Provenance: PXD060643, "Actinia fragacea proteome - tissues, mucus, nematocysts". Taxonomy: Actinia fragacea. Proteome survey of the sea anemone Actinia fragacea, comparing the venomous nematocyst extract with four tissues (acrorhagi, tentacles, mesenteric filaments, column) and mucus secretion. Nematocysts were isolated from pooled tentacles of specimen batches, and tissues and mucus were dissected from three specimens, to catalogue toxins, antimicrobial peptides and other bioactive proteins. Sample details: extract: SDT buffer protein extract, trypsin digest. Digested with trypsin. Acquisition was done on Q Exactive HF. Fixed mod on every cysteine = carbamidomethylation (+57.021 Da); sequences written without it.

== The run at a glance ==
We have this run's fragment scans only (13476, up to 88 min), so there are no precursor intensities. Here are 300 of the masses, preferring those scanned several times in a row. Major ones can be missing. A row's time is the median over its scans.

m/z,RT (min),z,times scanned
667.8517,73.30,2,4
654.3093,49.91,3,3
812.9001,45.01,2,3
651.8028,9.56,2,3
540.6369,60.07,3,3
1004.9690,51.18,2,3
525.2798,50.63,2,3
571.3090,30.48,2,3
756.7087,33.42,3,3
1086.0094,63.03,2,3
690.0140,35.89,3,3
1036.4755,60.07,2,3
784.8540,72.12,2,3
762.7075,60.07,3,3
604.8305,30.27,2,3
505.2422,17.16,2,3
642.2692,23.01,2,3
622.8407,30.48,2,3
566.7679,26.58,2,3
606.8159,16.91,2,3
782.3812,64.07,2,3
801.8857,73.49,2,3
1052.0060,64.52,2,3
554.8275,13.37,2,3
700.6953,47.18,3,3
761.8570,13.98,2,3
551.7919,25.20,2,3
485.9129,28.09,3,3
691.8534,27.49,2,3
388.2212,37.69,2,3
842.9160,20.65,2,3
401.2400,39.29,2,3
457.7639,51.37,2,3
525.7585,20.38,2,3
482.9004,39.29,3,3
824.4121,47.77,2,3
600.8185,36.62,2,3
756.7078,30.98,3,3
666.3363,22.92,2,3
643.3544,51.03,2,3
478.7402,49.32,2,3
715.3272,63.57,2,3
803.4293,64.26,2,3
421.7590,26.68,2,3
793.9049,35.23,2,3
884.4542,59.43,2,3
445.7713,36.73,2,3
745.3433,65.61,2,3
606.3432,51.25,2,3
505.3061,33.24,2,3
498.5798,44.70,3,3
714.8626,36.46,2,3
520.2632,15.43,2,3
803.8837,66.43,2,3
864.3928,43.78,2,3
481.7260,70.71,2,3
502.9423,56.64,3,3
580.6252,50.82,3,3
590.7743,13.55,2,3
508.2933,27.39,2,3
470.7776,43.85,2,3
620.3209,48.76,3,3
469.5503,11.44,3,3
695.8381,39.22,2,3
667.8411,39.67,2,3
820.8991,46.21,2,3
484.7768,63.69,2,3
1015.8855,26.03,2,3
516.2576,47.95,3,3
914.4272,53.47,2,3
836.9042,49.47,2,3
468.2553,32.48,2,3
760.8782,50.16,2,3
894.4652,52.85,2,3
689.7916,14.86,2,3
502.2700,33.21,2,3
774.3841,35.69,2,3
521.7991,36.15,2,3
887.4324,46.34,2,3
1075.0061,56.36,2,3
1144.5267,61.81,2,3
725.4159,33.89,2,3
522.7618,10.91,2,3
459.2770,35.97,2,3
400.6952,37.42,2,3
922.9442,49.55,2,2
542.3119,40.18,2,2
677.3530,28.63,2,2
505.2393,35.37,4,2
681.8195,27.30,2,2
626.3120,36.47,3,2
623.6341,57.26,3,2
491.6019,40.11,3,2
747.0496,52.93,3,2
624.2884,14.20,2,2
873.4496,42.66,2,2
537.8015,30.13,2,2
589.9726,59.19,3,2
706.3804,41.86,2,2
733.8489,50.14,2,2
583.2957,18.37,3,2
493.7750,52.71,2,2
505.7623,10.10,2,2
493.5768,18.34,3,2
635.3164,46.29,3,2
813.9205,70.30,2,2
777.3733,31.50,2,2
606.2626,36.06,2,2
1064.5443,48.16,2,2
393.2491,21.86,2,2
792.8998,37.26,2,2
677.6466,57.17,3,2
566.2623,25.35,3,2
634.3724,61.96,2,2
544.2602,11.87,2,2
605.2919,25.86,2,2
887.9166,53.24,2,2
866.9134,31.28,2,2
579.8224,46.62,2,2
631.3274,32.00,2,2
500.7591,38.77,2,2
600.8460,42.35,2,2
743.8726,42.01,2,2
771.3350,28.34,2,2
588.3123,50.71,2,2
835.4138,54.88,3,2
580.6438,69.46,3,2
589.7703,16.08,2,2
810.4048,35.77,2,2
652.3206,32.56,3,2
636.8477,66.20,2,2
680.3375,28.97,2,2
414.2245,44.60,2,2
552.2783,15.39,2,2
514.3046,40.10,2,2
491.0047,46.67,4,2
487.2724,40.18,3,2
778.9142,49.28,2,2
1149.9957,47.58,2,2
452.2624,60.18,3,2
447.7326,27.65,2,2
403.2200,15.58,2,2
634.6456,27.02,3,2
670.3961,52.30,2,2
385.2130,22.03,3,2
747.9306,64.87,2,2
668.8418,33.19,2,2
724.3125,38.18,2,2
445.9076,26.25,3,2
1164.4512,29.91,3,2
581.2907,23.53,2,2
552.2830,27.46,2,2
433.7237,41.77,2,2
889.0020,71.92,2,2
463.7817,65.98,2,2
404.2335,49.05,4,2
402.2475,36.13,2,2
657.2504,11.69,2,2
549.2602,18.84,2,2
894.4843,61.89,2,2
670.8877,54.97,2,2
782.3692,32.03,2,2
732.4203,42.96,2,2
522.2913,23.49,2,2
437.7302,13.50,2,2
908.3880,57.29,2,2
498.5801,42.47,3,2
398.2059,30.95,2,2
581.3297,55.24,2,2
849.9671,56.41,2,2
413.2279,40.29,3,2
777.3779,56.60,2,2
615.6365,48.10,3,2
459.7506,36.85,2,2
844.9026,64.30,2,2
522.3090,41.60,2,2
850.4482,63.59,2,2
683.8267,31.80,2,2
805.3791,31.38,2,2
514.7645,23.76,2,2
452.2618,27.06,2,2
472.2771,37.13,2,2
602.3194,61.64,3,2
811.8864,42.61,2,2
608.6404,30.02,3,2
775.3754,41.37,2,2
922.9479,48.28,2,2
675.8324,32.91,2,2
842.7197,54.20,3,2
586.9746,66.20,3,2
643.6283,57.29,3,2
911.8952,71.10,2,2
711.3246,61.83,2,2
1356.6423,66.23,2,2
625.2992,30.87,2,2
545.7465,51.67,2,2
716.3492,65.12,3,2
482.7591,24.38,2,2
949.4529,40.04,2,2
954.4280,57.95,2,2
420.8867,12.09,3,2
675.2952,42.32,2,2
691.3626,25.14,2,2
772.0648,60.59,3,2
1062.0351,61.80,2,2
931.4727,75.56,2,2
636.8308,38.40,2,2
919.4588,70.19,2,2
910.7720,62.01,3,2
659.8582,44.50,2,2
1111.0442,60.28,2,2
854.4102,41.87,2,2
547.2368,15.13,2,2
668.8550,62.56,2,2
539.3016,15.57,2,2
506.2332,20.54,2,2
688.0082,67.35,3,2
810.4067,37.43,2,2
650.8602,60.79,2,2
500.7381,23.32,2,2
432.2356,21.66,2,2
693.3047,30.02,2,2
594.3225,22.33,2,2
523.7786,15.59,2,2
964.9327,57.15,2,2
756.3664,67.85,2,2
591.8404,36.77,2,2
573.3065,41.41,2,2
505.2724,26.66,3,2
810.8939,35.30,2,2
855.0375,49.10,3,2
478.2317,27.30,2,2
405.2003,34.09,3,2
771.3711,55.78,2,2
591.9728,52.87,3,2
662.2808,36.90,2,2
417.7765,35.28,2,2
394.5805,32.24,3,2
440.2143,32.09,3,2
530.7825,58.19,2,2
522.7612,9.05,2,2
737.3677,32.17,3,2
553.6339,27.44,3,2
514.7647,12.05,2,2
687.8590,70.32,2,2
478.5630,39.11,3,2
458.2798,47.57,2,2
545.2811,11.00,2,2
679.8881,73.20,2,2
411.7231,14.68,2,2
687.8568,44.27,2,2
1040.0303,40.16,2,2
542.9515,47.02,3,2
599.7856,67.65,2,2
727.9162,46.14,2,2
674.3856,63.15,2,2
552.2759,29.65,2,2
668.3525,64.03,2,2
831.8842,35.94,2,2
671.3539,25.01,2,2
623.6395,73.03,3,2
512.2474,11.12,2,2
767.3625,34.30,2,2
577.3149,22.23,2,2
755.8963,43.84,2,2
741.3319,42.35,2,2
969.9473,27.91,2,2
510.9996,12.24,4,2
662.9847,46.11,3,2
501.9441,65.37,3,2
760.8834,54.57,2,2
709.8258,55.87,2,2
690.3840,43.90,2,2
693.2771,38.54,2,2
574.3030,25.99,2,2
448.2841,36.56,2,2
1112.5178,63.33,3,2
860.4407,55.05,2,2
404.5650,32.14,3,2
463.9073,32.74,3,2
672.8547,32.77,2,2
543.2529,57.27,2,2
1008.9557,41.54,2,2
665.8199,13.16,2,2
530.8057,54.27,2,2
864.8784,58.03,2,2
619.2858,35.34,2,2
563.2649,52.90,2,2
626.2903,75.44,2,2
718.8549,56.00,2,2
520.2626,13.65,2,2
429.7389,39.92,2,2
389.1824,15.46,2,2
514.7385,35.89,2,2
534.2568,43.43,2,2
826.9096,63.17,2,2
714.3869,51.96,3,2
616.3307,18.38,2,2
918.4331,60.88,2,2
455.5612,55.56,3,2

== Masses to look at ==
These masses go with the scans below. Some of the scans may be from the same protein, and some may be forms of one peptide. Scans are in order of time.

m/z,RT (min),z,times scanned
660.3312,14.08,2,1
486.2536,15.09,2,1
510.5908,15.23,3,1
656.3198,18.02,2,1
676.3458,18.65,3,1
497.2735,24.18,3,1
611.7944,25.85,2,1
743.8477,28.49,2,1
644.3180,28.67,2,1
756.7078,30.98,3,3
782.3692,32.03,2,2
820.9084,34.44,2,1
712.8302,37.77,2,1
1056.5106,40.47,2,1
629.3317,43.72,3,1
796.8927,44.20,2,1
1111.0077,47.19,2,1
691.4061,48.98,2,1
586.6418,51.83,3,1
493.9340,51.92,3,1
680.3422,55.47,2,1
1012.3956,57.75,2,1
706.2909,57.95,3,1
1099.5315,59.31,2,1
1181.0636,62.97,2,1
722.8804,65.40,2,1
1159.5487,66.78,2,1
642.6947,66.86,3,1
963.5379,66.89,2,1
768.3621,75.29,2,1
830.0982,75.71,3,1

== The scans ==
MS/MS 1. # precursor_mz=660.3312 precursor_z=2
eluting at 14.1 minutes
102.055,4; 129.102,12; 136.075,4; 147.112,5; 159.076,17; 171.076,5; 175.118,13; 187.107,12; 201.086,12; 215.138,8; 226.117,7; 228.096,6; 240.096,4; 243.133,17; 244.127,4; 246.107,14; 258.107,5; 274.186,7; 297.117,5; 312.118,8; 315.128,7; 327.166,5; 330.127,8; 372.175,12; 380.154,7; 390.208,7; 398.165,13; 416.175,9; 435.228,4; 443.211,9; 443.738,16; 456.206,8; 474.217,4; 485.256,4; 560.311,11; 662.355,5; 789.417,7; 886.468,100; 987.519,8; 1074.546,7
Matched peaks: 175.12 is y1 +R | 390.21 is y3 +SQ | 560.31 is y5 +GL | 789.42 is y7 +QT | 886.47 is y8 +P | 443.74 is y8^2+ | 987.52 is y9 +T | 1074.55 is y10 +S | 159.08 is b2 +TG | 246.11 is b3 +S | 435.23 is y8-17^2+ | 485.26 is y9-18^2+ | 228.10 is b3-18 | 315.13 is b4-18 | 416.18 is b5-18 | 226.12 is internal PQ | 327.17 is internal TPQ
Potential peptides:
1. TGSSTPQTGLSQR	confident

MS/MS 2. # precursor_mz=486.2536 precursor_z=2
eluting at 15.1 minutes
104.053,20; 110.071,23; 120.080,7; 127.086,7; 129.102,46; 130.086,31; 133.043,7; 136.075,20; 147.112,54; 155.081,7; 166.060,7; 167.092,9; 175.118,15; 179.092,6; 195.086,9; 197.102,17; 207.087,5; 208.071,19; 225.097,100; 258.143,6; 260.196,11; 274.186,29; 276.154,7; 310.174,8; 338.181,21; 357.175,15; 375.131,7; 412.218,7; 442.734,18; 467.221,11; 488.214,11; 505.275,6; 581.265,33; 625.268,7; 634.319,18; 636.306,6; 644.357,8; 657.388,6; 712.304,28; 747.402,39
Matched peaks: 147.11 is y1 +K | 260.20 is y2 +I | 505.28 is y4 +NM | 634.32 is y5 +E | 747.40 is y6 +I | 442.73 is y7^2+ +H | 225.10 is b2 +SH | 338.18 is b3 +I | 467.22 is b4 +E | 581.27 is b5 +N | 712.30 is b6 +M | 129.10 is y1-18 | 130.09 is y1-17 | 207.09 is b2-18 | 197.10 is a2 | 357.18 is internal IEN | 375.13 is internal ENM | 488.21 is internal IENM | 104.05 is imm(M) | 110.07 is imm(H)
Potential peptides:
1. SHIENMIK	confident

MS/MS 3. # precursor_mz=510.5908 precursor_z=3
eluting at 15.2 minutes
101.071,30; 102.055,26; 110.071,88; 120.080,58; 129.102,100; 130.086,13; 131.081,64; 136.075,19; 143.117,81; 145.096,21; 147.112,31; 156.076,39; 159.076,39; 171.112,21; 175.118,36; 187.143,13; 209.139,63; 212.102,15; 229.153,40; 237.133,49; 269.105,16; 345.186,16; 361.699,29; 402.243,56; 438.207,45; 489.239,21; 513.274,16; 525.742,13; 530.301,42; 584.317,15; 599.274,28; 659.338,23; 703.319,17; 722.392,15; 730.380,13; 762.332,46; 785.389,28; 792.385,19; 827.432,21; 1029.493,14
Matched peaks: 175.12 is y1 +R | 402.24 is y4 +GGL | 530.30 is y5 +Q | 659.34 is y6 +E | 730.38 is y7 +A | 827.43 is y8 +P | 1029.49 is y10 +DS | 159.08 is b2 +SA | 703.32 is b7 | 513.27 is y5-17 | 131.08 is a2 | 101.07 is imm(Q) | 102.06 is imm(E)
Potential peptides:
1. SAVDKDSPAEQGGLR	confident

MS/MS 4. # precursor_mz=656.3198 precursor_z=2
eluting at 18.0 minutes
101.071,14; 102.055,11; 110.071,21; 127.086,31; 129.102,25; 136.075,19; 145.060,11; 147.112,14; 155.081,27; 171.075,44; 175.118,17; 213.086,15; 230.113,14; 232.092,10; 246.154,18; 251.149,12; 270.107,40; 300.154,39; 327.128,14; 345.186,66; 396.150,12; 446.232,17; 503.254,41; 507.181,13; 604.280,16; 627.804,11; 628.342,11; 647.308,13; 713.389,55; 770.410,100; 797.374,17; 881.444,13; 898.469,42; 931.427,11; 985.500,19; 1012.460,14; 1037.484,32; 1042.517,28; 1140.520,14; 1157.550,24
Matched peaks: 175.12 is y1 +R | 345.19 is y3 +P[Oxidation]G | 446.23 is y4 +T | 503.25 is y5 +G | 713.39 is y7 +PL | 770.41 is y8 +G | 898.47 is y9 +Q | 985.50 is y10 +S | 1042.52 is y11 +G | 1157.55 is y12 +D | 627.80 is y13^2+ +P | 155.08 is b2 +GP | 270.11 is b3 +D | 327.13 is b4 +G | 881.44 is y9-17 | 1140.52 is y12-17 | 396.15 is b5-18 | 127.09 is a2 | 647.31 is precursor-18^2+ | 145.06 is internal GS | 171.08 is internal P[Oxidation]G | 213.09 is internal PD | 101.07 is imm(Q)
Potential peptides:
1. GPDGSQGPLGTP[Oxidation]GR	likely

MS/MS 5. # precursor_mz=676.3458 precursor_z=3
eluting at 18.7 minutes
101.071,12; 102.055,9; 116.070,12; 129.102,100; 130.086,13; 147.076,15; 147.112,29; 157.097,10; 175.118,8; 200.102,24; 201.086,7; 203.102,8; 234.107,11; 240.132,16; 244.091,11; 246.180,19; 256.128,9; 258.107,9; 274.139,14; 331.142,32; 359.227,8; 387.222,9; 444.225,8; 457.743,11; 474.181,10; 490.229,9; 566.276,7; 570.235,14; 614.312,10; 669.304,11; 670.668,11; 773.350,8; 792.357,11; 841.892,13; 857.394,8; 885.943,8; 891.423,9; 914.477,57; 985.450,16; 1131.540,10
Matched peaks: 147.11 is y1 +K | 246.18 is y2 +V | 914.48 is y8 | 457.74 is y8^2+ | 614.31 is b5 | 857.39 is b7 +NE | 985.45 is b8 +Q | 792.36 is b13^2+ | 841.89 is b14^2+ +V | 891.42 is b15^2+ +V | 129.10 is y1-18 | 130.09 is y1-17 | 240.13 is b2-18 | 670.67 is precursor-17^3+ | 570.24 is internal PDEEV | 669.30 is internal PDEEVV | 101.07 is imm(Q) | 102.06 is imm(E)
Potential peptides:
1. KENIENEQKPDEEVVVK	confident

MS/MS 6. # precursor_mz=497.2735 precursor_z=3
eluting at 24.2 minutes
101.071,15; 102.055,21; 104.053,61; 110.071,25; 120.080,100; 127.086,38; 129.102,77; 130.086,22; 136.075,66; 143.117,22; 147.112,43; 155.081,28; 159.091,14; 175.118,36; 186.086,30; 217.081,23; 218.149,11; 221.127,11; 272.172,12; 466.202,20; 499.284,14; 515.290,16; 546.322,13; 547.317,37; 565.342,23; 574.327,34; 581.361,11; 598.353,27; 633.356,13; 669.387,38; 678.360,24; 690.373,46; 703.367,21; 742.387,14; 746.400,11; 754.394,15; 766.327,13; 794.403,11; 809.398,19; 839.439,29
Matched peaks: 147.11 is y1 +K | 218.15 is y2 +A | 546.32 is y6 | 633.36 is y7 +S | 690.37 is y8 +G | 499.28 is b5 | 598.35 is b6 +V | 669.39 is b7 +A | 129.10 is y1-18 | 130.09 is y1-17 | 839.44 is b9-18 | 102.06 is imm(E) | 104.05 is imm(M)
Potential peptides:
1. KAEIGVAMGSGTAVAK	confident

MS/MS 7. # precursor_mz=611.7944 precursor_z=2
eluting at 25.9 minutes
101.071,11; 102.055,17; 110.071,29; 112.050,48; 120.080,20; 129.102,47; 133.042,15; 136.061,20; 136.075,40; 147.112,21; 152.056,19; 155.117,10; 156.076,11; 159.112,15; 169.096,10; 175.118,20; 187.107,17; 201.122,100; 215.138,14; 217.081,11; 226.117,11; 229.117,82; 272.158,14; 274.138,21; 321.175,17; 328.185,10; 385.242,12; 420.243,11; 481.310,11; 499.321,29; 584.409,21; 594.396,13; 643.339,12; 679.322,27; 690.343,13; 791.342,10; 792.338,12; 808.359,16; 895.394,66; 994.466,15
Matched peaks: 147.11 is y1 +K | 321.18 is y3 +SS | 420.24 is y4 +V | 679.32 is y7 +GSD | 808.36 is y8 +E | 895.39 is y9 +S | 994.47 is y10 +V | 229.12 is b2 +DL | 328.19 is b3 +V | 129.10 is y1-18 | 791.34 is y8-17 | 201.12 is a2 | 159.11 is internal VS-28 | 169.10 is internal VS-18 | 187.11 is internal VS | 217.08 is internal SE | 274.14 is internal VSS | 102.06 is imm(E)
Potential peptides:
1. DLVSEGSDVSSK	confident

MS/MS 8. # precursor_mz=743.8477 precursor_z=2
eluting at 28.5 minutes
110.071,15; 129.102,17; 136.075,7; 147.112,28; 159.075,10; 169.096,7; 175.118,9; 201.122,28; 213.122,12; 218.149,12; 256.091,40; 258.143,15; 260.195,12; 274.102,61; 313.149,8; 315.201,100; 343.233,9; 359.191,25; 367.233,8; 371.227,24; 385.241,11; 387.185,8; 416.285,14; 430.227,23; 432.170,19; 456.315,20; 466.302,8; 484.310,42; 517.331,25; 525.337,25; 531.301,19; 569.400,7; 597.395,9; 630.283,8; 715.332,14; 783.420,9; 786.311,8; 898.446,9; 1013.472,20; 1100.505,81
Matched peaks: 147.11 is y1 +K | 218.15 is y2 +A | 315.20 is y3 +P | 525.34 is y5 +PI | 783.42 is y7 +EE | 898.45 is y8 +D | 1013.47 is y9 +D | 1100.51 is y10 +S | 159.08 is b2 +AS | 274.10 is b3 +D | 387.19 is b4 +I | 129.10 is y1-18 | 201.12 is y2-17 | 256.09 is b3-18 | 359.19 is a4 | 169.10 is internal PA
Potential peptides:
1. ASDISDDEEPIPAK	confident

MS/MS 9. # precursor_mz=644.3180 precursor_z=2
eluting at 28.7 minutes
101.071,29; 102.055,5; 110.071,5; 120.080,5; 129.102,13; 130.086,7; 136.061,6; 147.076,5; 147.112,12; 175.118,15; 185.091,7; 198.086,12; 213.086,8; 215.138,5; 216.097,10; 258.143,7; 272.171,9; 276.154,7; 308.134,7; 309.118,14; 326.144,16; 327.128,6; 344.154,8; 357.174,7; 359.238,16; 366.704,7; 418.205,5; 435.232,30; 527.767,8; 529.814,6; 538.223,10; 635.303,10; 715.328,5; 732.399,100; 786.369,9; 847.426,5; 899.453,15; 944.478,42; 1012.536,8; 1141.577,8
Matched peaks: 175.12 is y1 +R | 435.23 is y3 +PY | 732.40 is y6 +PSI | 366.70 is y6^2+ | 847.43 is y7 +D | 944.48 is y8 +P | 216.10 is b2 +QS | 344.15 is b3 +Q | 418.21 is y3-17 | 527.77 is y9-18^2+ | 198.09 is b2-18 | 326.14 is b3-18 | 327.13 is b3-17 | 538.22 is b5-18 | 101.07 is a1 | 185.09 is internal PS | 213.09 is internal PD
Potential peptides:
1. QSQPDPSIPYR	confident

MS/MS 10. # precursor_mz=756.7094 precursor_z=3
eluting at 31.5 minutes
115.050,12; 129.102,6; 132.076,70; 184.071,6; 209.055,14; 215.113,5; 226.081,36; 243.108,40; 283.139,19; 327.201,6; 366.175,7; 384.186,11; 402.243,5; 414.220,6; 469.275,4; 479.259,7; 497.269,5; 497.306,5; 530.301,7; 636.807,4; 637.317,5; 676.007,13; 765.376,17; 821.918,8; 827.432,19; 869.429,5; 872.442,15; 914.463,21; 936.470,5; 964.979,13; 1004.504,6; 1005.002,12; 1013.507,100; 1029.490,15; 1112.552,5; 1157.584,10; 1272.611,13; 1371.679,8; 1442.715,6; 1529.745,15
Compared with scan 3, this peptide measures about 738.36 Da heavier. Shared peaks include scan 3's y4, y5, y8 and y10.
Matched peaks: 402.24 is y4 | 530.30 is y5 +Q | 827.43 is y8 +PAE | 414.22 is y8^2+ | 914.46 is y9 +S | 1029.49 is y10 +D | 1157.58 is y11 +K | 1272.61 is y12 +D | 636.81 is y12^2+ | 1371.68 is y13 +V | 1442.72 is y14 +A | 1529.75 is y15 +S | 765.38 is y15^2+ | 821.92 is y16^2+ +I | 872.44 is y17^2+ +T | 936.47 is y18^2+ +Q | 964.98 is y19^2+ +G | 1013.51 is y20^2+ +P | 676.01 is y20^3+ | 243.11 is b2 +NQ | 1004.50 is y20-18^2+ | 1005.00 is y20-17^2+ | 226.08 is b2-17 | 215.11 is a2 | 115.05 is internal GG | 283.14 is internal QPG | 384.19 is internal PGQT | 497.27 is internal PGQTI
Potential peptides:
1. NQPGQTISAVDKDSPAEQGGLR	confident

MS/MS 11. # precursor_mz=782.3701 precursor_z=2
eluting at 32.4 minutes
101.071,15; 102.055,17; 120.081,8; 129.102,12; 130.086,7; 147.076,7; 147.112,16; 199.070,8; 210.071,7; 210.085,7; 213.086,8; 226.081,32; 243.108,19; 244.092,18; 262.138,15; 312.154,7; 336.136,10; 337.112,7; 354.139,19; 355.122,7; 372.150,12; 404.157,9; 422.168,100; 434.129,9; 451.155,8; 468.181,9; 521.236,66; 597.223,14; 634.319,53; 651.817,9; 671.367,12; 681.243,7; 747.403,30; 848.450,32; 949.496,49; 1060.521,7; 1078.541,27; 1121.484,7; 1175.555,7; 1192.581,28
Matched peaks: no assignments
Potential peptides: unassigned

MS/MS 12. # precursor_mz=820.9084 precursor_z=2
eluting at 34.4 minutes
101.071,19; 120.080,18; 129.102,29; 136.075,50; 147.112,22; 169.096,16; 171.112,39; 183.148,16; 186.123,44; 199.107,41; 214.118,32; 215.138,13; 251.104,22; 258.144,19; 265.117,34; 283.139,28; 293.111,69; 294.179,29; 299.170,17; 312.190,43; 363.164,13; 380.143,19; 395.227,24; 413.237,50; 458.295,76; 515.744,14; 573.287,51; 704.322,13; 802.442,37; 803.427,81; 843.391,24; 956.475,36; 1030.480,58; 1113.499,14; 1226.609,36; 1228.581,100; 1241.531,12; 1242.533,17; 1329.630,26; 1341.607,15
Matched peaks: 147.11 is y1 +K | 573.29 is y5 | 704.32 is y6 +M | 1030.48 is y10 | 515.74 is y10^2+ | 1228.58 is y12 +PT | 1329.63 is y13 +T | 199.11 is b2 +TP | 312.19 is b3 +I | 413.24 is b4 +T | 129.10 is y1-18 | 258.14 is y2-18 | 294.18 is b3-18 | 395.23 is b4-18 | 171.11 is a2 | 169.10 is internal PA | 215.14 is internal IT
Potential peptides:
1. TPITPTPAASMPAEEK	probable

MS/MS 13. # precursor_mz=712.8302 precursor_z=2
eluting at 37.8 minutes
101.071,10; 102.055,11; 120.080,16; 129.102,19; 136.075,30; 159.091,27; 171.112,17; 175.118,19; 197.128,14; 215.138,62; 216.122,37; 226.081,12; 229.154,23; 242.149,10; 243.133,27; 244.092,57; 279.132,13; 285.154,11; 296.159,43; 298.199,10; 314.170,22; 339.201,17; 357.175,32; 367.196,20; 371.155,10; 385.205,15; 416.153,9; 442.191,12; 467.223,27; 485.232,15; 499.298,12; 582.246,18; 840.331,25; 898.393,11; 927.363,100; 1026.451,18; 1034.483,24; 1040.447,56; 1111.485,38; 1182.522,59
Matched peaks: 175.12 is y1 +R | 467.22 is y3 +YE | 582.25 is y4 +D | 840.33 is y6 +EE | 927.36 is y7 +S | 1040.45 is y8 +L | 1111.49 is y9 +A | 1182.52 is y10 +A | 243.13 is b2 +EI | 314.17 is b3 +A | 385.21 is b4 +A | 296.16 is b3-18 | 367.20 is b4-18 | 102.06 is a1 | 215.14 is a2 | 136.08 is imm(Y)
Potential peptides:
1. EIAALSEEDYER	confident

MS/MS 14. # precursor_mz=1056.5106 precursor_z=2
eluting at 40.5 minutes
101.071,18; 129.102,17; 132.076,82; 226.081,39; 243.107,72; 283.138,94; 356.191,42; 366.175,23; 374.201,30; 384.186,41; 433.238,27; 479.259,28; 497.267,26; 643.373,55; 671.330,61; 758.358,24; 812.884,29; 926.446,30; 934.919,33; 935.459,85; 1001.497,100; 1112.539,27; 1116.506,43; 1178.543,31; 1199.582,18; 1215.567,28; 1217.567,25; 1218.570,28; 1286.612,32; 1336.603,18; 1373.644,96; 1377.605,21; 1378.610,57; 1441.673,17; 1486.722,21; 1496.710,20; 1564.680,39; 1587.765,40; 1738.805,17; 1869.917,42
Relative to scan 10, the neutral mass is about 156.10 Da lighter. Recurring here: scan 10's b2. Moved by the same mass: that scan's y5 to 374.20 (y4 here), y8 to 671.33 (y7 here), y9 to 758.36 (y8 here), y11 to 1001.50 (y10 here), y12 to 1116.51 (y11 here).
Matched peaks: 374.20 is y4 | 671.33 is y7 +PAE | 758.36 is y8 +S | 1001.50 is y10 +KD | 1116.51 is y11 +D | 1215.57 is y12 +V | 1286.61 is y13 +A | 1373.64 is y14 +S | 1486.72 is y15 +I | 1587.77 is y16 +T | 1869.92 is y19 +PGQ | 935.46 is y19^2+ | 243.11 is b2 +NQ | 1441.67 is b14 | 1738.81 is b17 +PAE | 356.19 is y4-18 | 926.45 is y19-18^2+ | 226.08 is b2-17 | 283.14 is internal QPG | 384.19 is internal PGQT | 497.27 is internal PGQTI | 101.07 is imm(Q)
Potential peptides:
1. NQPGQTISAVDKDSPAEQGGL	confident

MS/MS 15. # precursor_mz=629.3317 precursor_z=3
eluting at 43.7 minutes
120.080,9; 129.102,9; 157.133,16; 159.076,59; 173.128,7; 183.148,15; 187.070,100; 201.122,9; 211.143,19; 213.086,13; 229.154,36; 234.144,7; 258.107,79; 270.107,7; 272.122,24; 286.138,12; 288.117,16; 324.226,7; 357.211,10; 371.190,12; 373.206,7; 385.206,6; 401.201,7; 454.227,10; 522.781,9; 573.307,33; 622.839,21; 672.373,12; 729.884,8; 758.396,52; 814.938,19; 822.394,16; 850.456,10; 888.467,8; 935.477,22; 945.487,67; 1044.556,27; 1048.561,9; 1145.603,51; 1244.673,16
Matched peaks: 234.14 is y2 +SK | 888.47 is y7 | 945.49 is y8 +G | 1044.56 is y9 +V | 522.78 is y9^2+ | 1145.60 is y10 +T | 573.31 is y10^2+ | 1244.67 is y11 +V | 622.84 is y11^2+ | 672.37 is y12^2+ +V | 729.88 is y13^2+ +D | 758.40 is y14^2+ +G | 814.94 is y15^2+ +L | 850.46 is y16^2+ +A | 187.07 is b2 +DA | 258.11 is b3 +A | 371.19 is b4 +L | 129.10 is y1-18 | 159.08 is a2 | 173.13 is internal VT-28 | 201.12 is internal VT | 272.12 is internal GDV | 286.14 is internal LGD | 357.21 is internal VTVG | 385.21 is internal LGDV
Potential peptides:
1. DAALGDVVTVGQCRPLSK	confident
Apparently also in the isolation window: IPIIGTEQYPK/2 at m/z 629.86, with 211.14 is b2 | 324.23 is b3 | 822.39 is y7 | 935.48 is y8 | 1048.56 is y9

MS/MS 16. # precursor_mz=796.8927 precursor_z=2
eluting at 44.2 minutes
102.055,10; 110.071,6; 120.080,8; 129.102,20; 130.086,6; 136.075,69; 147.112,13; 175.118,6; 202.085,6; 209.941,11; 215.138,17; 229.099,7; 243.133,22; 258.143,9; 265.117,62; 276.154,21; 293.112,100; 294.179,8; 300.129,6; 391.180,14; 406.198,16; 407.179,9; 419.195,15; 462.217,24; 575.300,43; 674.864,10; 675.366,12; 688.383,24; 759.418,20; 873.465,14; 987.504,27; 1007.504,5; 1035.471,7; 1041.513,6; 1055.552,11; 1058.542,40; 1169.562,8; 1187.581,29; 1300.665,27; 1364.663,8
Matched peaks: 147.11 is y1 +K | 276.15 is y2 +E | 391.18 is y3 +D | 462.22 is y4 +A | 575.30 is y5 +L | 688.38 is y6 +I | 759.42 is y7 +A | 873.47 is y8 +N | 987.50 is y9 +N | 1058.54 is y10 +A | 1187.58 is y11 +E | 1300.67 is y12 +L | 293.11 is b2 +YE | 406.20 is b3 +L | 129.10 is y1-18 | 130.09 is y1-17 | 258.14 is y2-18 | 1041.51 is y10-17 | 1169.56 is y11-18 | 265.12 is a2 | 215.14 is internal EL-28 | 243.13 is internal EL | 300.13 is internal ANN | 102.06 is imm(E) | 136.08 is imm(Y)
Potential peptides:
1. YELEANNAILADEK	confident

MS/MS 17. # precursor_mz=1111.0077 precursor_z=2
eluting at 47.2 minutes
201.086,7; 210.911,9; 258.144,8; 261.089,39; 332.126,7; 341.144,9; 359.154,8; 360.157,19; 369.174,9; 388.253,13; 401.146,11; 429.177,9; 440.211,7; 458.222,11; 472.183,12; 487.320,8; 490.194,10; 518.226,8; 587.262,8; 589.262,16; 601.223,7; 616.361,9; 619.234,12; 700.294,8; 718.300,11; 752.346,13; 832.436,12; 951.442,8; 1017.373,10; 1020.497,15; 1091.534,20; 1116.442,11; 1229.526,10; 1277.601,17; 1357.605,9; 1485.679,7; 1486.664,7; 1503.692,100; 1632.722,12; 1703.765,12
Matched peaks: 388.25 is y3 +LQK | 487.32 is y4 +V | 616.36 is y5 +E | 832.44 is y7 +SE | 1020.50 is y9 +GM | 1091.53 is y10 +A | 1277.60 is y12 +GE | 1503.69 is y14 +PE | 752.35 is y14^2+ | 1632.72 is y15 +E | 1703.77 is y16 +A | 261.09 is b2 +ME | 360.16 is b3 +V | 518.23 is b5 +SA | 589.26 is b6 +A | 718.30 is b7 +E | 258.14 is y2-17 | 1485.68 is y14-18 | 1486.66 is y14-17 | 429.18 is b4-18 | 700.29 is b7-18 | 201.09 is internal AE | 359.15 is internal SAAE | 369.17 is internal AAEP
Potential peptides:
1. MEVSAAEPEGEAGMSEEVLQK	confident

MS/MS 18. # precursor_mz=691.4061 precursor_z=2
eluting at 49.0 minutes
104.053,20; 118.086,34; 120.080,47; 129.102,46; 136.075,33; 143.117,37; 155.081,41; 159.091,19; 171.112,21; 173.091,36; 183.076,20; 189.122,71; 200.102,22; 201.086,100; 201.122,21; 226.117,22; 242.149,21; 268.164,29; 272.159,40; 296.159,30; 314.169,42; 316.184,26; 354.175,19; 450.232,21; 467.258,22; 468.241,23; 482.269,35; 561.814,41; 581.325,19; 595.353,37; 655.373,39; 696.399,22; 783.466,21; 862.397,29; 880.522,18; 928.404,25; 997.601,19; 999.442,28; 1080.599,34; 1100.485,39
Matched peaks: 118.09 is y1 +V | 189.12 is y2 +A | 655.37 is y7 | 783.47 is y8 +K | 997.60 is y10 +TL | 201.09 is b2 +EA | 314.17 is b3 +L | 1080.60 is b11 | 171.11 is y2-18 | 183.08 is b2-18 | 296.16 is b3-18 | 468.24 is b5-18 | 581.33 is b6-18 | 173.09 is a2 | 242.15 is internal AGI | 354.18 is internal PQAG | 467.26 is internal PQAGI
Potential peptides:
1. EALATLKPQAGIAV	confident

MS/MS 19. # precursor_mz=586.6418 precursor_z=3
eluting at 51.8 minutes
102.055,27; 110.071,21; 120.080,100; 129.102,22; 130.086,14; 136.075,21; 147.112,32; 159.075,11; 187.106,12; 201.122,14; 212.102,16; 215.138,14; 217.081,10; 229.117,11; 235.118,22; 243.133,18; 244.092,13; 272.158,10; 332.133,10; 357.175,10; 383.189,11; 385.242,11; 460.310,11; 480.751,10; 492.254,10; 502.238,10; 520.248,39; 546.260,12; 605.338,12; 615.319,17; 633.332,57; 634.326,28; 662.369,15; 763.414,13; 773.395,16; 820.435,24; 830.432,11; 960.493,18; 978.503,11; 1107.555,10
Matched peaks: 147.11 is y1 +K | 460.31 is y4 +SLI | 662.37 is y6 +SD | 763.41 is y7 +T | 820.44 is y8 +G | 978.50 is y10 +GT | 235.12 is b2 +HP | 520.25 is b5 +DGL | 633.33 is b6 +I | 129.10 is y1-18 | 130.09 is y1-17 | 960.49 is y10-18 | 480.75 is y10-18^2+ | 1107.56 is y11-18 | 332.13 is b3-18 | 502.24 is b5-18 | 615.32 is b6-18 | 492.25 is a5 | 605.34 is a6 | 159.08 is internal GT | 201.12 is internal SL | 383.19 is internal PDGL | 110.07 is imm(H) | 120.08 is imm(F)
Potential peptides:
1. HPDGLIFGTGTSDSLIK	confident

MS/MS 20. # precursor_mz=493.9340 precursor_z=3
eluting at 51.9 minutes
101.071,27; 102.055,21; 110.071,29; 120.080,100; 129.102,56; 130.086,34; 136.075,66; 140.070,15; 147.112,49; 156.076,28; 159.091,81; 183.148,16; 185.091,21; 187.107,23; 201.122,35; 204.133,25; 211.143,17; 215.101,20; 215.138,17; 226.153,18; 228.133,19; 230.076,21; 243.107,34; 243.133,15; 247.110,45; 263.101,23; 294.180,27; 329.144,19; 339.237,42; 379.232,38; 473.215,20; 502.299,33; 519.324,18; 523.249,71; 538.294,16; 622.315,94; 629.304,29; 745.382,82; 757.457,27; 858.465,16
Matched peaks: 147.11 is y1 +K | 294.18 is y2 +F | 523.25 is y4 +DN | 622.32 is y5 +V | 226.15 is b2 +KP | 339.24 is b3 +I | 502.30 is b4 +Y | 745.38 is b6 +QD | 858.47 is b7 +L | 129.10 is y1-18 | 130.09 is y1-17 | 183.15 is internal PI-28 | 187.11 is internal VD-28 | 211.14 is internal PI | 215.10 is internal VD | 230.08 is internal DN | 329.14 is internal VDN | 101.07 is imm(Q) | 120.08 is imm(F) | 136.08 is imm(Y)
Potential peptides:
1. KPIYQDLVDNFK	confident

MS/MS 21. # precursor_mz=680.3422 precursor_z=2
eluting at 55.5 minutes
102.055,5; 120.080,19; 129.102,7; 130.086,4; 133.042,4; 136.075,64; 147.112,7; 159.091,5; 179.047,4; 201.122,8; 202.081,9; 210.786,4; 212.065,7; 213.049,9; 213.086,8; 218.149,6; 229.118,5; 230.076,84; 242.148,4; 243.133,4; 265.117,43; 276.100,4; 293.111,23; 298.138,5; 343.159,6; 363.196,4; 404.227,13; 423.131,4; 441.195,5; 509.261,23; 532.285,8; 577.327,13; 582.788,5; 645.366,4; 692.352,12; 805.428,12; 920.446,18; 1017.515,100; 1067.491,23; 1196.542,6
Matched peaks: 363.20 is y3 +TSR | 577.33 is y5 +TL | 692.35 is y6 +D | 1017.52 is y9 +PDL | 509.26 is y9^2+ | 230.08 is b2 +DN | 343.16 is b3 +L | 212.07 is b2-18 | 213.05 is b2-17 | 202.08 is a2 | 201.12 is internal DL-28 | 213.09 is internal PD | 229.12 is internal DL | 441.20 is internal PDLD
Potential peptides:
1. DNLPDLDTLTSR	confident

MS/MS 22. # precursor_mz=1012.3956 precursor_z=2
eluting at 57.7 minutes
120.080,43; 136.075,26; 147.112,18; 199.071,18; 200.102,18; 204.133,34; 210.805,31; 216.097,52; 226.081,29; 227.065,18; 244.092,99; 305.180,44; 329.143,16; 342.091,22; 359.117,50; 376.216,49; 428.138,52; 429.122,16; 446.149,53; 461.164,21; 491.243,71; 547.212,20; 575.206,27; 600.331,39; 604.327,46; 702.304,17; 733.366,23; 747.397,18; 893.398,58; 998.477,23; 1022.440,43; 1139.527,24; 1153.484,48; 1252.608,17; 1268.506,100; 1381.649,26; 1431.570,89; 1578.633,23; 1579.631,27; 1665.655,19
Matched peaks: 147.11 is y1 +K | 204.13 is y2 +G | 305.18 is y3 +T | 376.22 is y4 +A | 491.24 is y5 +D | 604.33 is y6 +I | 733.37 is y7 +E | 893.40 is y8 +C | 1022.44 is y9 +E | 1153.48 is y10 +M | 1268.51 is y11 +D | 1431.57 is y12 +Y | 1578.63 is y13 +F | 1665.66 is y14 +S | 244.09 is b2 +NE | 359.12 is b3 +D | 446.15 is b4 +S | 226.08 is b2-18 | 227.07 is b2-17 | 342.09 is b3-17 | 428.14 is b4-18 | 429.12 is b4-17 | 575.21 is b5-18 | 216.10 is a2 | 120.08 is imm(F) | 136.08 is imm(Y) | 1579.63 is y13 13C
Potential peptides:
1. NEDSFYDMECEIDATGK	confident

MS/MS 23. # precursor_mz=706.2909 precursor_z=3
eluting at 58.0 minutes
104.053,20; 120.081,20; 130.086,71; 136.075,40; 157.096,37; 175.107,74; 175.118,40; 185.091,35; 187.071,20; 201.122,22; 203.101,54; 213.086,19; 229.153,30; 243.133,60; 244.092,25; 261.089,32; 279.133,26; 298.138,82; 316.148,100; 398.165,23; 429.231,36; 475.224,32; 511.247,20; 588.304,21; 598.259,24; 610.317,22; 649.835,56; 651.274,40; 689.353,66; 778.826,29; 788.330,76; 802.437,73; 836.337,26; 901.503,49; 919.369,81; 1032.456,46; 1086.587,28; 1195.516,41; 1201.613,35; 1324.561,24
Matched peaks: 175.12 is y1 +R | 651.27 is y5 | 788.33 is y6 +H | 919.37 is y7 +M | 1032.46 is y8 +I | 1195.52 is y9 +Y | 598.26 is y9^2+ | 1324.56 is y10 +E | 778.83 is y12^2+ +TM | 836.34 is y13^2+ +D | 203.10 is b2 +TT | 185.09 is b2-18 | 175.11 is a2 | 104.05 is imm(M) | 136.08 is imm(Y)
Potential peptides:
1. TTDQDTMEYIMHMETDR	confident

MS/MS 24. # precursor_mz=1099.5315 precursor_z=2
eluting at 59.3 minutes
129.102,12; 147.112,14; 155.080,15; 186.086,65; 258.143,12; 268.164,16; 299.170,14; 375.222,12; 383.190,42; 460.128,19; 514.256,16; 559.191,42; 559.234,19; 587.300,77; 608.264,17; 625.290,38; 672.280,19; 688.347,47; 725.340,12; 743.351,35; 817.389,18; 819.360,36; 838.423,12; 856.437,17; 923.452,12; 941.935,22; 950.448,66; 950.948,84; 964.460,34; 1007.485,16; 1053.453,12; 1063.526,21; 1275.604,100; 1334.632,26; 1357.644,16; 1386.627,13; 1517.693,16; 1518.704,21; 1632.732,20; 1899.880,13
Matched peaks: 147.11 is y1 +K | 375.22 is y3 +VE | 587.30 is y5 +PD | 688.35 is y6 +T | 817.39 is y7 +E | 964.46 is y8 +F | 1063.53 is y9 +V | 1275.60 is y11 +PD | 1517.69 is y13 +NQ | 1632.73 is y14 +D | 1899.88 is y17 +PGI | 950.45 is y17^2+ | 186.09 is b2 +AN | 299.17 is b3 +L | 923.45 is b9 | 129.10 is y1-18 | 258.14 is y2-18 | 1386.63 is y12-17 | 941.94 is y17-17^2+ | 155.08 is internal PG | 268.16 is internal LPG | 383.19 is internal PGID | 625.29 is internal PGIDNQ | 950.95 is y17^2+ 13C | 1518.70 is y13 13C
Potential peptides:
1. ANLPGIDNQPDVFETPDVEK	confident

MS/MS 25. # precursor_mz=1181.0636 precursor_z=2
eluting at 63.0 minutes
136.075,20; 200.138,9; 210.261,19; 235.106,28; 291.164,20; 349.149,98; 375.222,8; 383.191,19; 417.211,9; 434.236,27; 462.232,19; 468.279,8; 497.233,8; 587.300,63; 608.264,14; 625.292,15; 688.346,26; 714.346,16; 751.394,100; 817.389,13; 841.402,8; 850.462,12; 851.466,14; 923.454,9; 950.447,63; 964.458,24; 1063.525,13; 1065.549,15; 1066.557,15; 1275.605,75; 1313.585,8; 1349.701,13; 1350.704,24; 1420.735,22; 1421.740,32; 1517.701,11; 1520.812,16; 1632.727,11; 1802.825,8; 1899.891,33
Compared with scan 24, the neutral mass is about 163.06 Da heavier. Recurring here: scan 24's y7, y8, y9, y11, y13, y14, y17 and y17^2+. Moved by the same mass: that scan's b2 to 349.15 (b3 here), b3 to 462.23 (b4 here).
Matched peaks: 375.22 is y3 +VEK | 587.30 is y5 +PD | 688.35 is y6 +T | 817.39 is y7 +E | 964.46 is y8 +F | 1063.53 is y9 +V | 1275.61 is y11 +PD | 1517.70 is y13 +NQ | 1632.73 is y14 +D | 1802.83 is y16 +GI | 1899.89 is y17 +P | 950.45 is y17^2+ | 235.11 is b2 +YA | 349.15 is b3 +N | 462.23 is b4 +L | 434.24 is a4 | 383.19 is internal PGID | 497.23 is internal PGIDN | 625.29 is internal PGIDNQ | 136.08 is imm(Y)
Potential peptides:
1. YANLPGIDNQPDVFETPDVEK	confident

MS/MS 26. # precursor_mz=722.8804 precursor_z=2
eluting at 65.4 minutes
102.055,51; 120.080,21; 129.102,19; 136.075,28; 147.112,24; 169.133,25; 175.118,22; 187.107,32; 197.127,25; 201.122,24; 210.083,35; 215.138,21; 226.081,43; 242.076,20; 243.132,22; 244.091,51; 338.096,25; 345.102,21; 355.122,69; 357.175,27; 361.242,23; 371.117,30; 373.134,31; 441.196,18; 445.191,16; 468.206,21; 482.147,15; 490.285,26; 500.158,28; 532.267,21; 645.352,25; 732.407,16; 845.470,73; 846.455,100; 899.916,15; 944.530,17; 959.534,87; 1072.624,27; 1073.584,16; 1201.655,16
Matched peaks: 147.11 is y1 +K | 361.24 is y3 +TL | 490.29 is y4 +E | 732.41 is y6 +EI | 846.46 is y7 +N | 959.53 is y8 +L | 1072.62 is y9 +L | 1201.66 is y10 +E | 244.09 is b2 +EN | 373.13 is b3 +E | 129.10 is y1-18 | 226.08 is b2-18 | 355.12 is b3-18 | 468.21 is b4-18 | 102.06 is a1 | 197.13 is internal TL-18 | 215.14 is internal TL | 243.13 is internal EL | 357.18 is internal NEL
Potential peptides:
1. ENELLNEIETLK	confident

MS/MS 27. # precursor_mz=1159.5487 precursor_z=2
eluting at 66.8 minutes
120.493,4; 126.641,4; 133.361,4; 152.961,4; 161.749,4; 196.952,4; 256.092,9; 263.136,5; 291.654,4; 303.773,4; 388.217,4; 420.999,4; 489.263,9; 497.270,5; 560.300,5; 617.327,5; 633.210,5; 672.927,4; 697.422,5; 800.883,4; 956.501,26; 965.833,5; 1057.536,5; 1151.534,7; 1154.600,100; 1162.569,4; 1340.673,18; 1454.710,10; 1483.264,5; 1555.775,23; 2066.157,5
Matched peaks: 388.22 is y4 | 489.26 is y5 +T | 560.30 is y6 +A | 956.50 is y10 | 1057.54 is y11 +T | 1154.60 is y12 +P | 1340.67 is y13 +W | 1454.71 is y14 +N | 1555.78 is y15 +T | 256.09 is b3-18 | 633.21 is b6-17
Potential peptides:
1. GSEFNDITNWPTPGELATSGPK	probable

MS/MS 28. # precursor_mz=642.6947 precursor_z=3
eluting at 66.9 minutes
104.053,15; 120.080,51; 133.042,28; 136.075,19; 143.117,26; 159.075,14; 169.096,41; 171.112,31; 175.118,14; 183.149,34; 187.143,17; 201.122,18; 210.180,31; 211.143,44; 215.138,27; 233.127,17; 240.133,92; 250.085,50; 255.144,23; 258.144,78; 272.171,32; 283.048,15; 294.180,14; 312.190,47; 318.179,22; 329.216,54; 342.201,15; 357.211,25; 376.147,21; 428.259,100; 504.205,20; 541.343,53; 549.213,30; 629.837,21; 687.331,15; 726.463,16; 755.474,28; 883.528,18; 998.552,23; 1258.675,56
Matched peaks: 175.12 is y1 +R | 272.17 is y2 +P | 428.26 is y4 +GV | 541.34 is y5 +I | 755.47 is y7 +LT | 883.53 is y8 +Q | 998.55 is y9 +D | 1258.68 is y11 +PY | 629.84 is y11^2+ | 258.14 is b3 +VSA | 357.21 is b4 +V | 255.14 is y2-17 | 169.10 is b2-18 | 240.13 is b3-18 | 329.22 is a4 | 143.12 is internal AV-28 | 159.08 is internal SA | 171.11 is internal AV | 183.15 is internal PL-28 | 187.14 is internal LT-28 | 211.14 is internal PL | 215.14 is internal LT | 294.18 is internal PLT-18 | 312.19 is internal PLT | 376.15 is internal PYD | 504.21 is internal PYDQ | 687.33 is internal PLTPYD | 136.08 is imm(Y)
Potential peptides:
1. VSAVPLTPYDQLTIGVPR	confident

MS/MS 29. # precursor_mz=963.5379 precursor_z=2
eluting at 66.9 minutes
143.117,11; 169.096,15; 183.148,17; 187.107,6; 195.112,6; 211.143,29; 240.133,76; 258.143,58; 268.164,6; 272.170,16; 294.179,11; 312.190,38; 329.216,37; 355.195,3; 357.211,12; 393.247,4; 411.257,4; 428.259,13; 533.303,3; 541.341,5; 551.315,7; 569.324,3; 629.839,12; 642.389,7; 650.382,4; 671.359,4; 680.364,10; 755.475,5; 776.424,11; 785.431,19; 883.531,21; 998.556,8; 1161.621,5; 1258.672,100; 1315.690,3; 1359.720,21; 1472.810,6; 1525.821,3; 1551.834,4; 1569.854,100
The same neutral mass as scan 28, in a different charge state and at about the same time. The peaks in common include scan 28's y2, y4, y5, y7, y8, y9, y11 and y11^2+.
Matched peaks: 272.17 is y2 +PR | 428.26 is y4 +GV | 541.34 is y5 +I | 642.39 is y6 +T | 755.48 is y7 +L | 883.53 is y8 +Q | 998.56 is y9 +D | 1161.62 is y10 +Y | 1258.67 is y11 +P | 629.84 is y11^2+ | 1359.72 is y12 +T | 680.36 is y12^2+ | 1472.81 is y13 +L | 1569.85 is y14 +P | 785.43 is y14^2+ | 187.11 is b2 +VS | 258.14 is b3 +A | 357.21 is b4 +V | 671.36 is y12-18^2+ | 1551.83 is y14-18 | 776.42 is y14-18^2+ | 169.10 is b2-18 | 240.13 is b3-18 | 650.38 is b7-18 | 329.22 is a4 | 183.15 is internal PL-28 | 211.14 is internal PL | 268.16 is internal AVP | 294.18 is internal PLT-18 | 312.19 is internal PLT | 355.20 is internal SAVP | 411.26 is internal VPLT
Potential peptides:
1. VSAVPLTPYDQLTIGVPR	confident

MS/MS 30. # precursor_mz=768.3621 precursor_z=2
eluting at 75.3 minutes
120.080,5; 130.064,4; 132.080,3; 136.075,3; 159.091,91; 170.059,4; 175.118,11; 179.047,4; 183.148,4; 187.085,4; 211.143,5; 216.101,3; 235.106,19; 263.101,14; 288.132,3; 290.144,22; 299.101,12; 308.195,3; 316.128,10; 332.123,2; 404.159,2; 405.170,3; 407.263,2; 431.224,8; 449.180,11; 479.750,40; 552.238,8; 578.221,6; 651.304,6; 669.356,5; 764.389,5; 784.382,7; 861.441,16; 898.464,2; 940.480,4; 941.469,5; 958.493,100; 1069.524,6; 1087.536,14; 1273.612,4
Matched peaks: 175.12 is y1 +R | 290.14 is y2 +D | 405.17 is y3 +D | 552.24 is y4 +F | 651.30 is y5 +V | 764.39 is y6 +L | 861.44 is y7 +P | 431.22 is y7^2+ | 958.49 is y8 +P | 479.75 is y8^2+ | 1087.54 is y9 +E | 1273.61 is y10 +W | 263.10 is b2 +DF | 449.18 is b3 +W | 578.22 is b4 +E | 940.48 is y8-18 | 941.47 is y8-17 | 1069.52 is y9-18 | 235.11 is a2 | 183.15 is internal PL-28 | 211.14 is internal PL | 288.13 is internal WE-28 | 308.20 is internal PPL | 316.13 is internal WE | 407.26 is internal PPLV | 669.36 is internal PPLVFD | 120.08 is imm(F) | 159.09 is imm(W)
Potential peptides:
1. DFWEPPLVFDDR	confident

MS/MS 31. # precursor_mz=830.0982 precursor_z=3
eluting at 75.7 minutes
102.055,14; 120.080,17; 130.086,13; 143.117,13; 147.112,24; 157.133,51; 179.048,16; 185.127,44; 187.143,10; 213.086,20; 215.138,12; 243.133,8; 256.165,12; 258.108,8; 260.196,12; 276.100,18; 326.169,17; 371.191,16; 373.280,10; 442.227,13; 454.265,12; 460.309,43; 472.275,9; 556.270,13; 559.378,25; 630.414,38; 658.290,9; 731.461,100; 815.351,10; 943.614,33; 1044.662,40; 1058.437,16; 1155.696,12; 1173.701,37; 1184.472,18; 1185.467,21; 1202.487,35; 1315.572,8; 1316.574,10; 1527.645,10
Matched peaks: 147.11 is y1 +K | 260.20 is y2 +I | 373.28 is y3 +L | 187.14 is y3^2+ | 460.31 is y4 +S | 559.38 is y5 +V | 630.41 is y6 +A | 731.46 is y7 +T | 943.61 is y9 +LV | 1044.66 is y10 +T | 1173.70 is y11 +E | 185.13 is b2 +AI | 256.17 is b3 +A | 371.19 is b4 +D | 442.23 is b5 +A | 556.27 is b6 +N | 815.35 is b9 +SGD | 1058.44 is b11 +NE | 1202.49 is b13 +SG | 1315.57 is b14 +I | 130.09 is y1-17 | 1155.70 is y11-18 | 1184.47 is b13-18 | 1185.47 is b13-17 | 1527.65 is b16-18 | 157.13 is a2 | 215.14 is internal TL | 243.13 is internal IE | 258.11 is internal ADA | 102.06 is imm(E) | 1316.57 is b14 13C
Potential peptides:
1. AIADANSGDNESGIETLVTAVSLIK	confident

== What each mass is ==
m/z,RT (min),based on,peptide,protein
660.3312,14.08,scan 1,TGSSTPQTGLSQR,Dynactin subunit 2-B-like (A0A6P8IH23)
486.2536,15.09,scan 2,SHIENMIK,Large ribosomal subunit protein uL6 (A0A6P8IC26)
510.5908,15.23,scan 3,SAVDKDSPAEQGGLR,Na(+)/H(+) exchange regulatory cofactor NHE-RF1-like (A0A6P8IG82)
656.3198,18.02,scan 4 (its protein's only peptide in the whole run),GPDGSQGPLGTP[Oxidation]GR (uncertain),"Collagen alpha-1(I) chain-like (A0A6P8I0K1), if the peptide is right (rests on one peptide)"
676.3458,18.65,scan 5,KENIENEQKPDEEVVVK,La-related protein 1B-like (A0A6P8HJB4)
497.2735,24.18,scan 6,KAEIGVAMGSGTAVAK,Calcium-transporting ATPase (A0A6P8J171)
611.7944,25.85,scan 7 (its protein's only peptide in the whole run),DLVSEGSDVSSK,Mucin-5AC-like (A0A6P8HCV4) (rests on one peptide)
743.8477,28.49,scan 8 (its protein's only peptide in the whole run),ASDISDDEEPIPAK,non-specific serine/threonine protein kinase (A0A6P8HY11) (rests on one peptide)
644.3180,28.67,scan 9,QSQPDPSIPYR,Uncharacterized protein LOC116294805 (A0A6P8HS82)
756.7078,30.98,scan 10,NQPGQTISAVDKDSPAEQGGLR,Na(+)/H(+) exchange regulatory cofactor NHE-RF1-like (A0A6P8IG82)
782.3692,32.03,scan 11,unknown,-
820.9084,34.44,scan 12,TPITPTPAASMPAEEK,Pre-mRNA-processing factor 19 (A0A6P8JCD1)
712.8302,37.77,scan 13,EIAALSEEDYER,Uncharacterized protein LOC116289900 (A0A6P8HAR1)
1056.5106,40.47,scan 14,NQPGQTISAVDKDSPAEQGGL,Na(+)/H(+) exchange regulatory cofactor NHE-RF1-like (A0A6P8IG82)
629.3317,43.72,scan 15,DAALGDVVTVGQCRPLSK,Small ribosomal subunit protein uS17 (A0A6P8ICF9)
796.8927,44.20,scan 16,YELEANNAILADEK,Adenosine kinase (A0A6P8IBL1)
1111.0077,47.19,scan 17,MEVSAAEPEGEAGMSEEVLQK,Pre-mRNA-processing factor 19 (A0A6P8JCD1)
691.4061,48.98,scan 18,EALATLKPQAGIAV,Pre-mRNA-processing factor 19 (A0A6P8JCD1)
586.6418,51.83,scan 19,HPDGLIFGTGTSDSLIK,Pre-mRNA-processing factor 19 (A0A6P8JCD1)
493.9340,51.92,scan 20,KPIYQDLVDNFK,Adenosine kinase (A0A6P8IBL1)
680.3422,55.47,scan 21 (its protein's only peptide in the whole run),DNLPDLDTLTSR,Sperm-associated antigen 17-like isoform X1 (A0A6P8HDG3) (rests on one peptide)
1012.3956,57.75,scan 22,NEDSFYDMECEIDATGK,Uncharacterized protein LOC116294805 (A0A6P8HS82)
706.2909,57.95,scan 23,TTDQDTMEYIMHMETDR,THAP domain-containing protein 4-like (A0A6P8HNA9)
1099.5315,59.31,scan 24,ANLPGIDNQPDVFETPDVEK,Dynactin subunit 2-B-like (A0A6P8IH23)
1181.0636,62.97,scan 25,YANLPGIDNQPDVFETPDVEK,Dynactin subunit 2-B-like (A0A6P8IH23)
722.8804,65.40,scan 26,ENELLNEIETLK,MICOS complex subunit MIC19-like (A0A6P8IIK0)
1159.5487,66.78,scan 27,GSEFNDITNWPTPGELATSGPK,La-related protein 1B-like (A0A6P8HJB4)
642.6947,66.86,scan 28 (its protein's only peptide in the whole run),VSAVPLTPYDQLTIGVPR,"NAD(P) transhydrogenase, mitochondrial (A0A6P8IV90) (rests on one peptide)"
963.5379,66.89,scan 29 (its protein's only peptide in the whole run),VSAVPLTPYDQLTIGVPR,"NAD(P) transhydrogenase, mitochondrial (A0A6P8IV90) (rests on one peptide)"
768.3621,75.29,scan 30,DFWEPPLVFDDR,Acid ceramidase (A0A6P8H9A2)
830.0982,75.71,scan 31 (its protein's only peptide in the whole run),AIADANSGDNESGIETLVTAVSLIK,Cleavage and polyadenylation specificity factor subunit 6-like isoform X1 (A0A6P8IFR0) (rests on one peptide)

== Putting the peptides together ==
- Scans 1, 24 and 25: 3 peptides of Dynactin subunit 2-B-like (LOC116301145, A0A6P8IH23, Actinia tenebrosa). These scans cover residues 7-27 and 165-177 of its 405 residues.
- Scans 3, 10 and 14: 3 peptides of Na(+)/H(+) exchange regulatory cofactor NHE-RF1-like (LOC116300885, A0A6P8IG82, Actinia tenebrosa). These scans cover residues 31-52 of its 272 residues.
- Scans 5 and 27: 2 peptides of La-related protein 1B-like (LOC116291868, A0A6P8HJB4, Actinia tenebrosa). These scans cover residues 106-127 and 136-152 of its 1206 residues.
- Scans 9 and 22: 2 peptides of Uncharacterized protein LOC116294805 (LOC116294805, A0A6P8HS82, Actinia tenebrosa). These scans cover residues 76-92 and 94-104 of its 115 residues.
- Scans 12, 17, 18 and 19: 4 peptides of Pre-mRNA-processing factor 19 (LOC116308026, A0A6P8JCD1, Actinia tenebrosa). These scans cover residues 234-284 and 469-485 of its 614 residues.
- Scans 16 and 20: 2 peptides of Adenosine kinase (LOC116298541, A0A6P8IBL1, Actinia tenebrosa). These scans cover residues 39-52 and 54-65 of its 351 residues.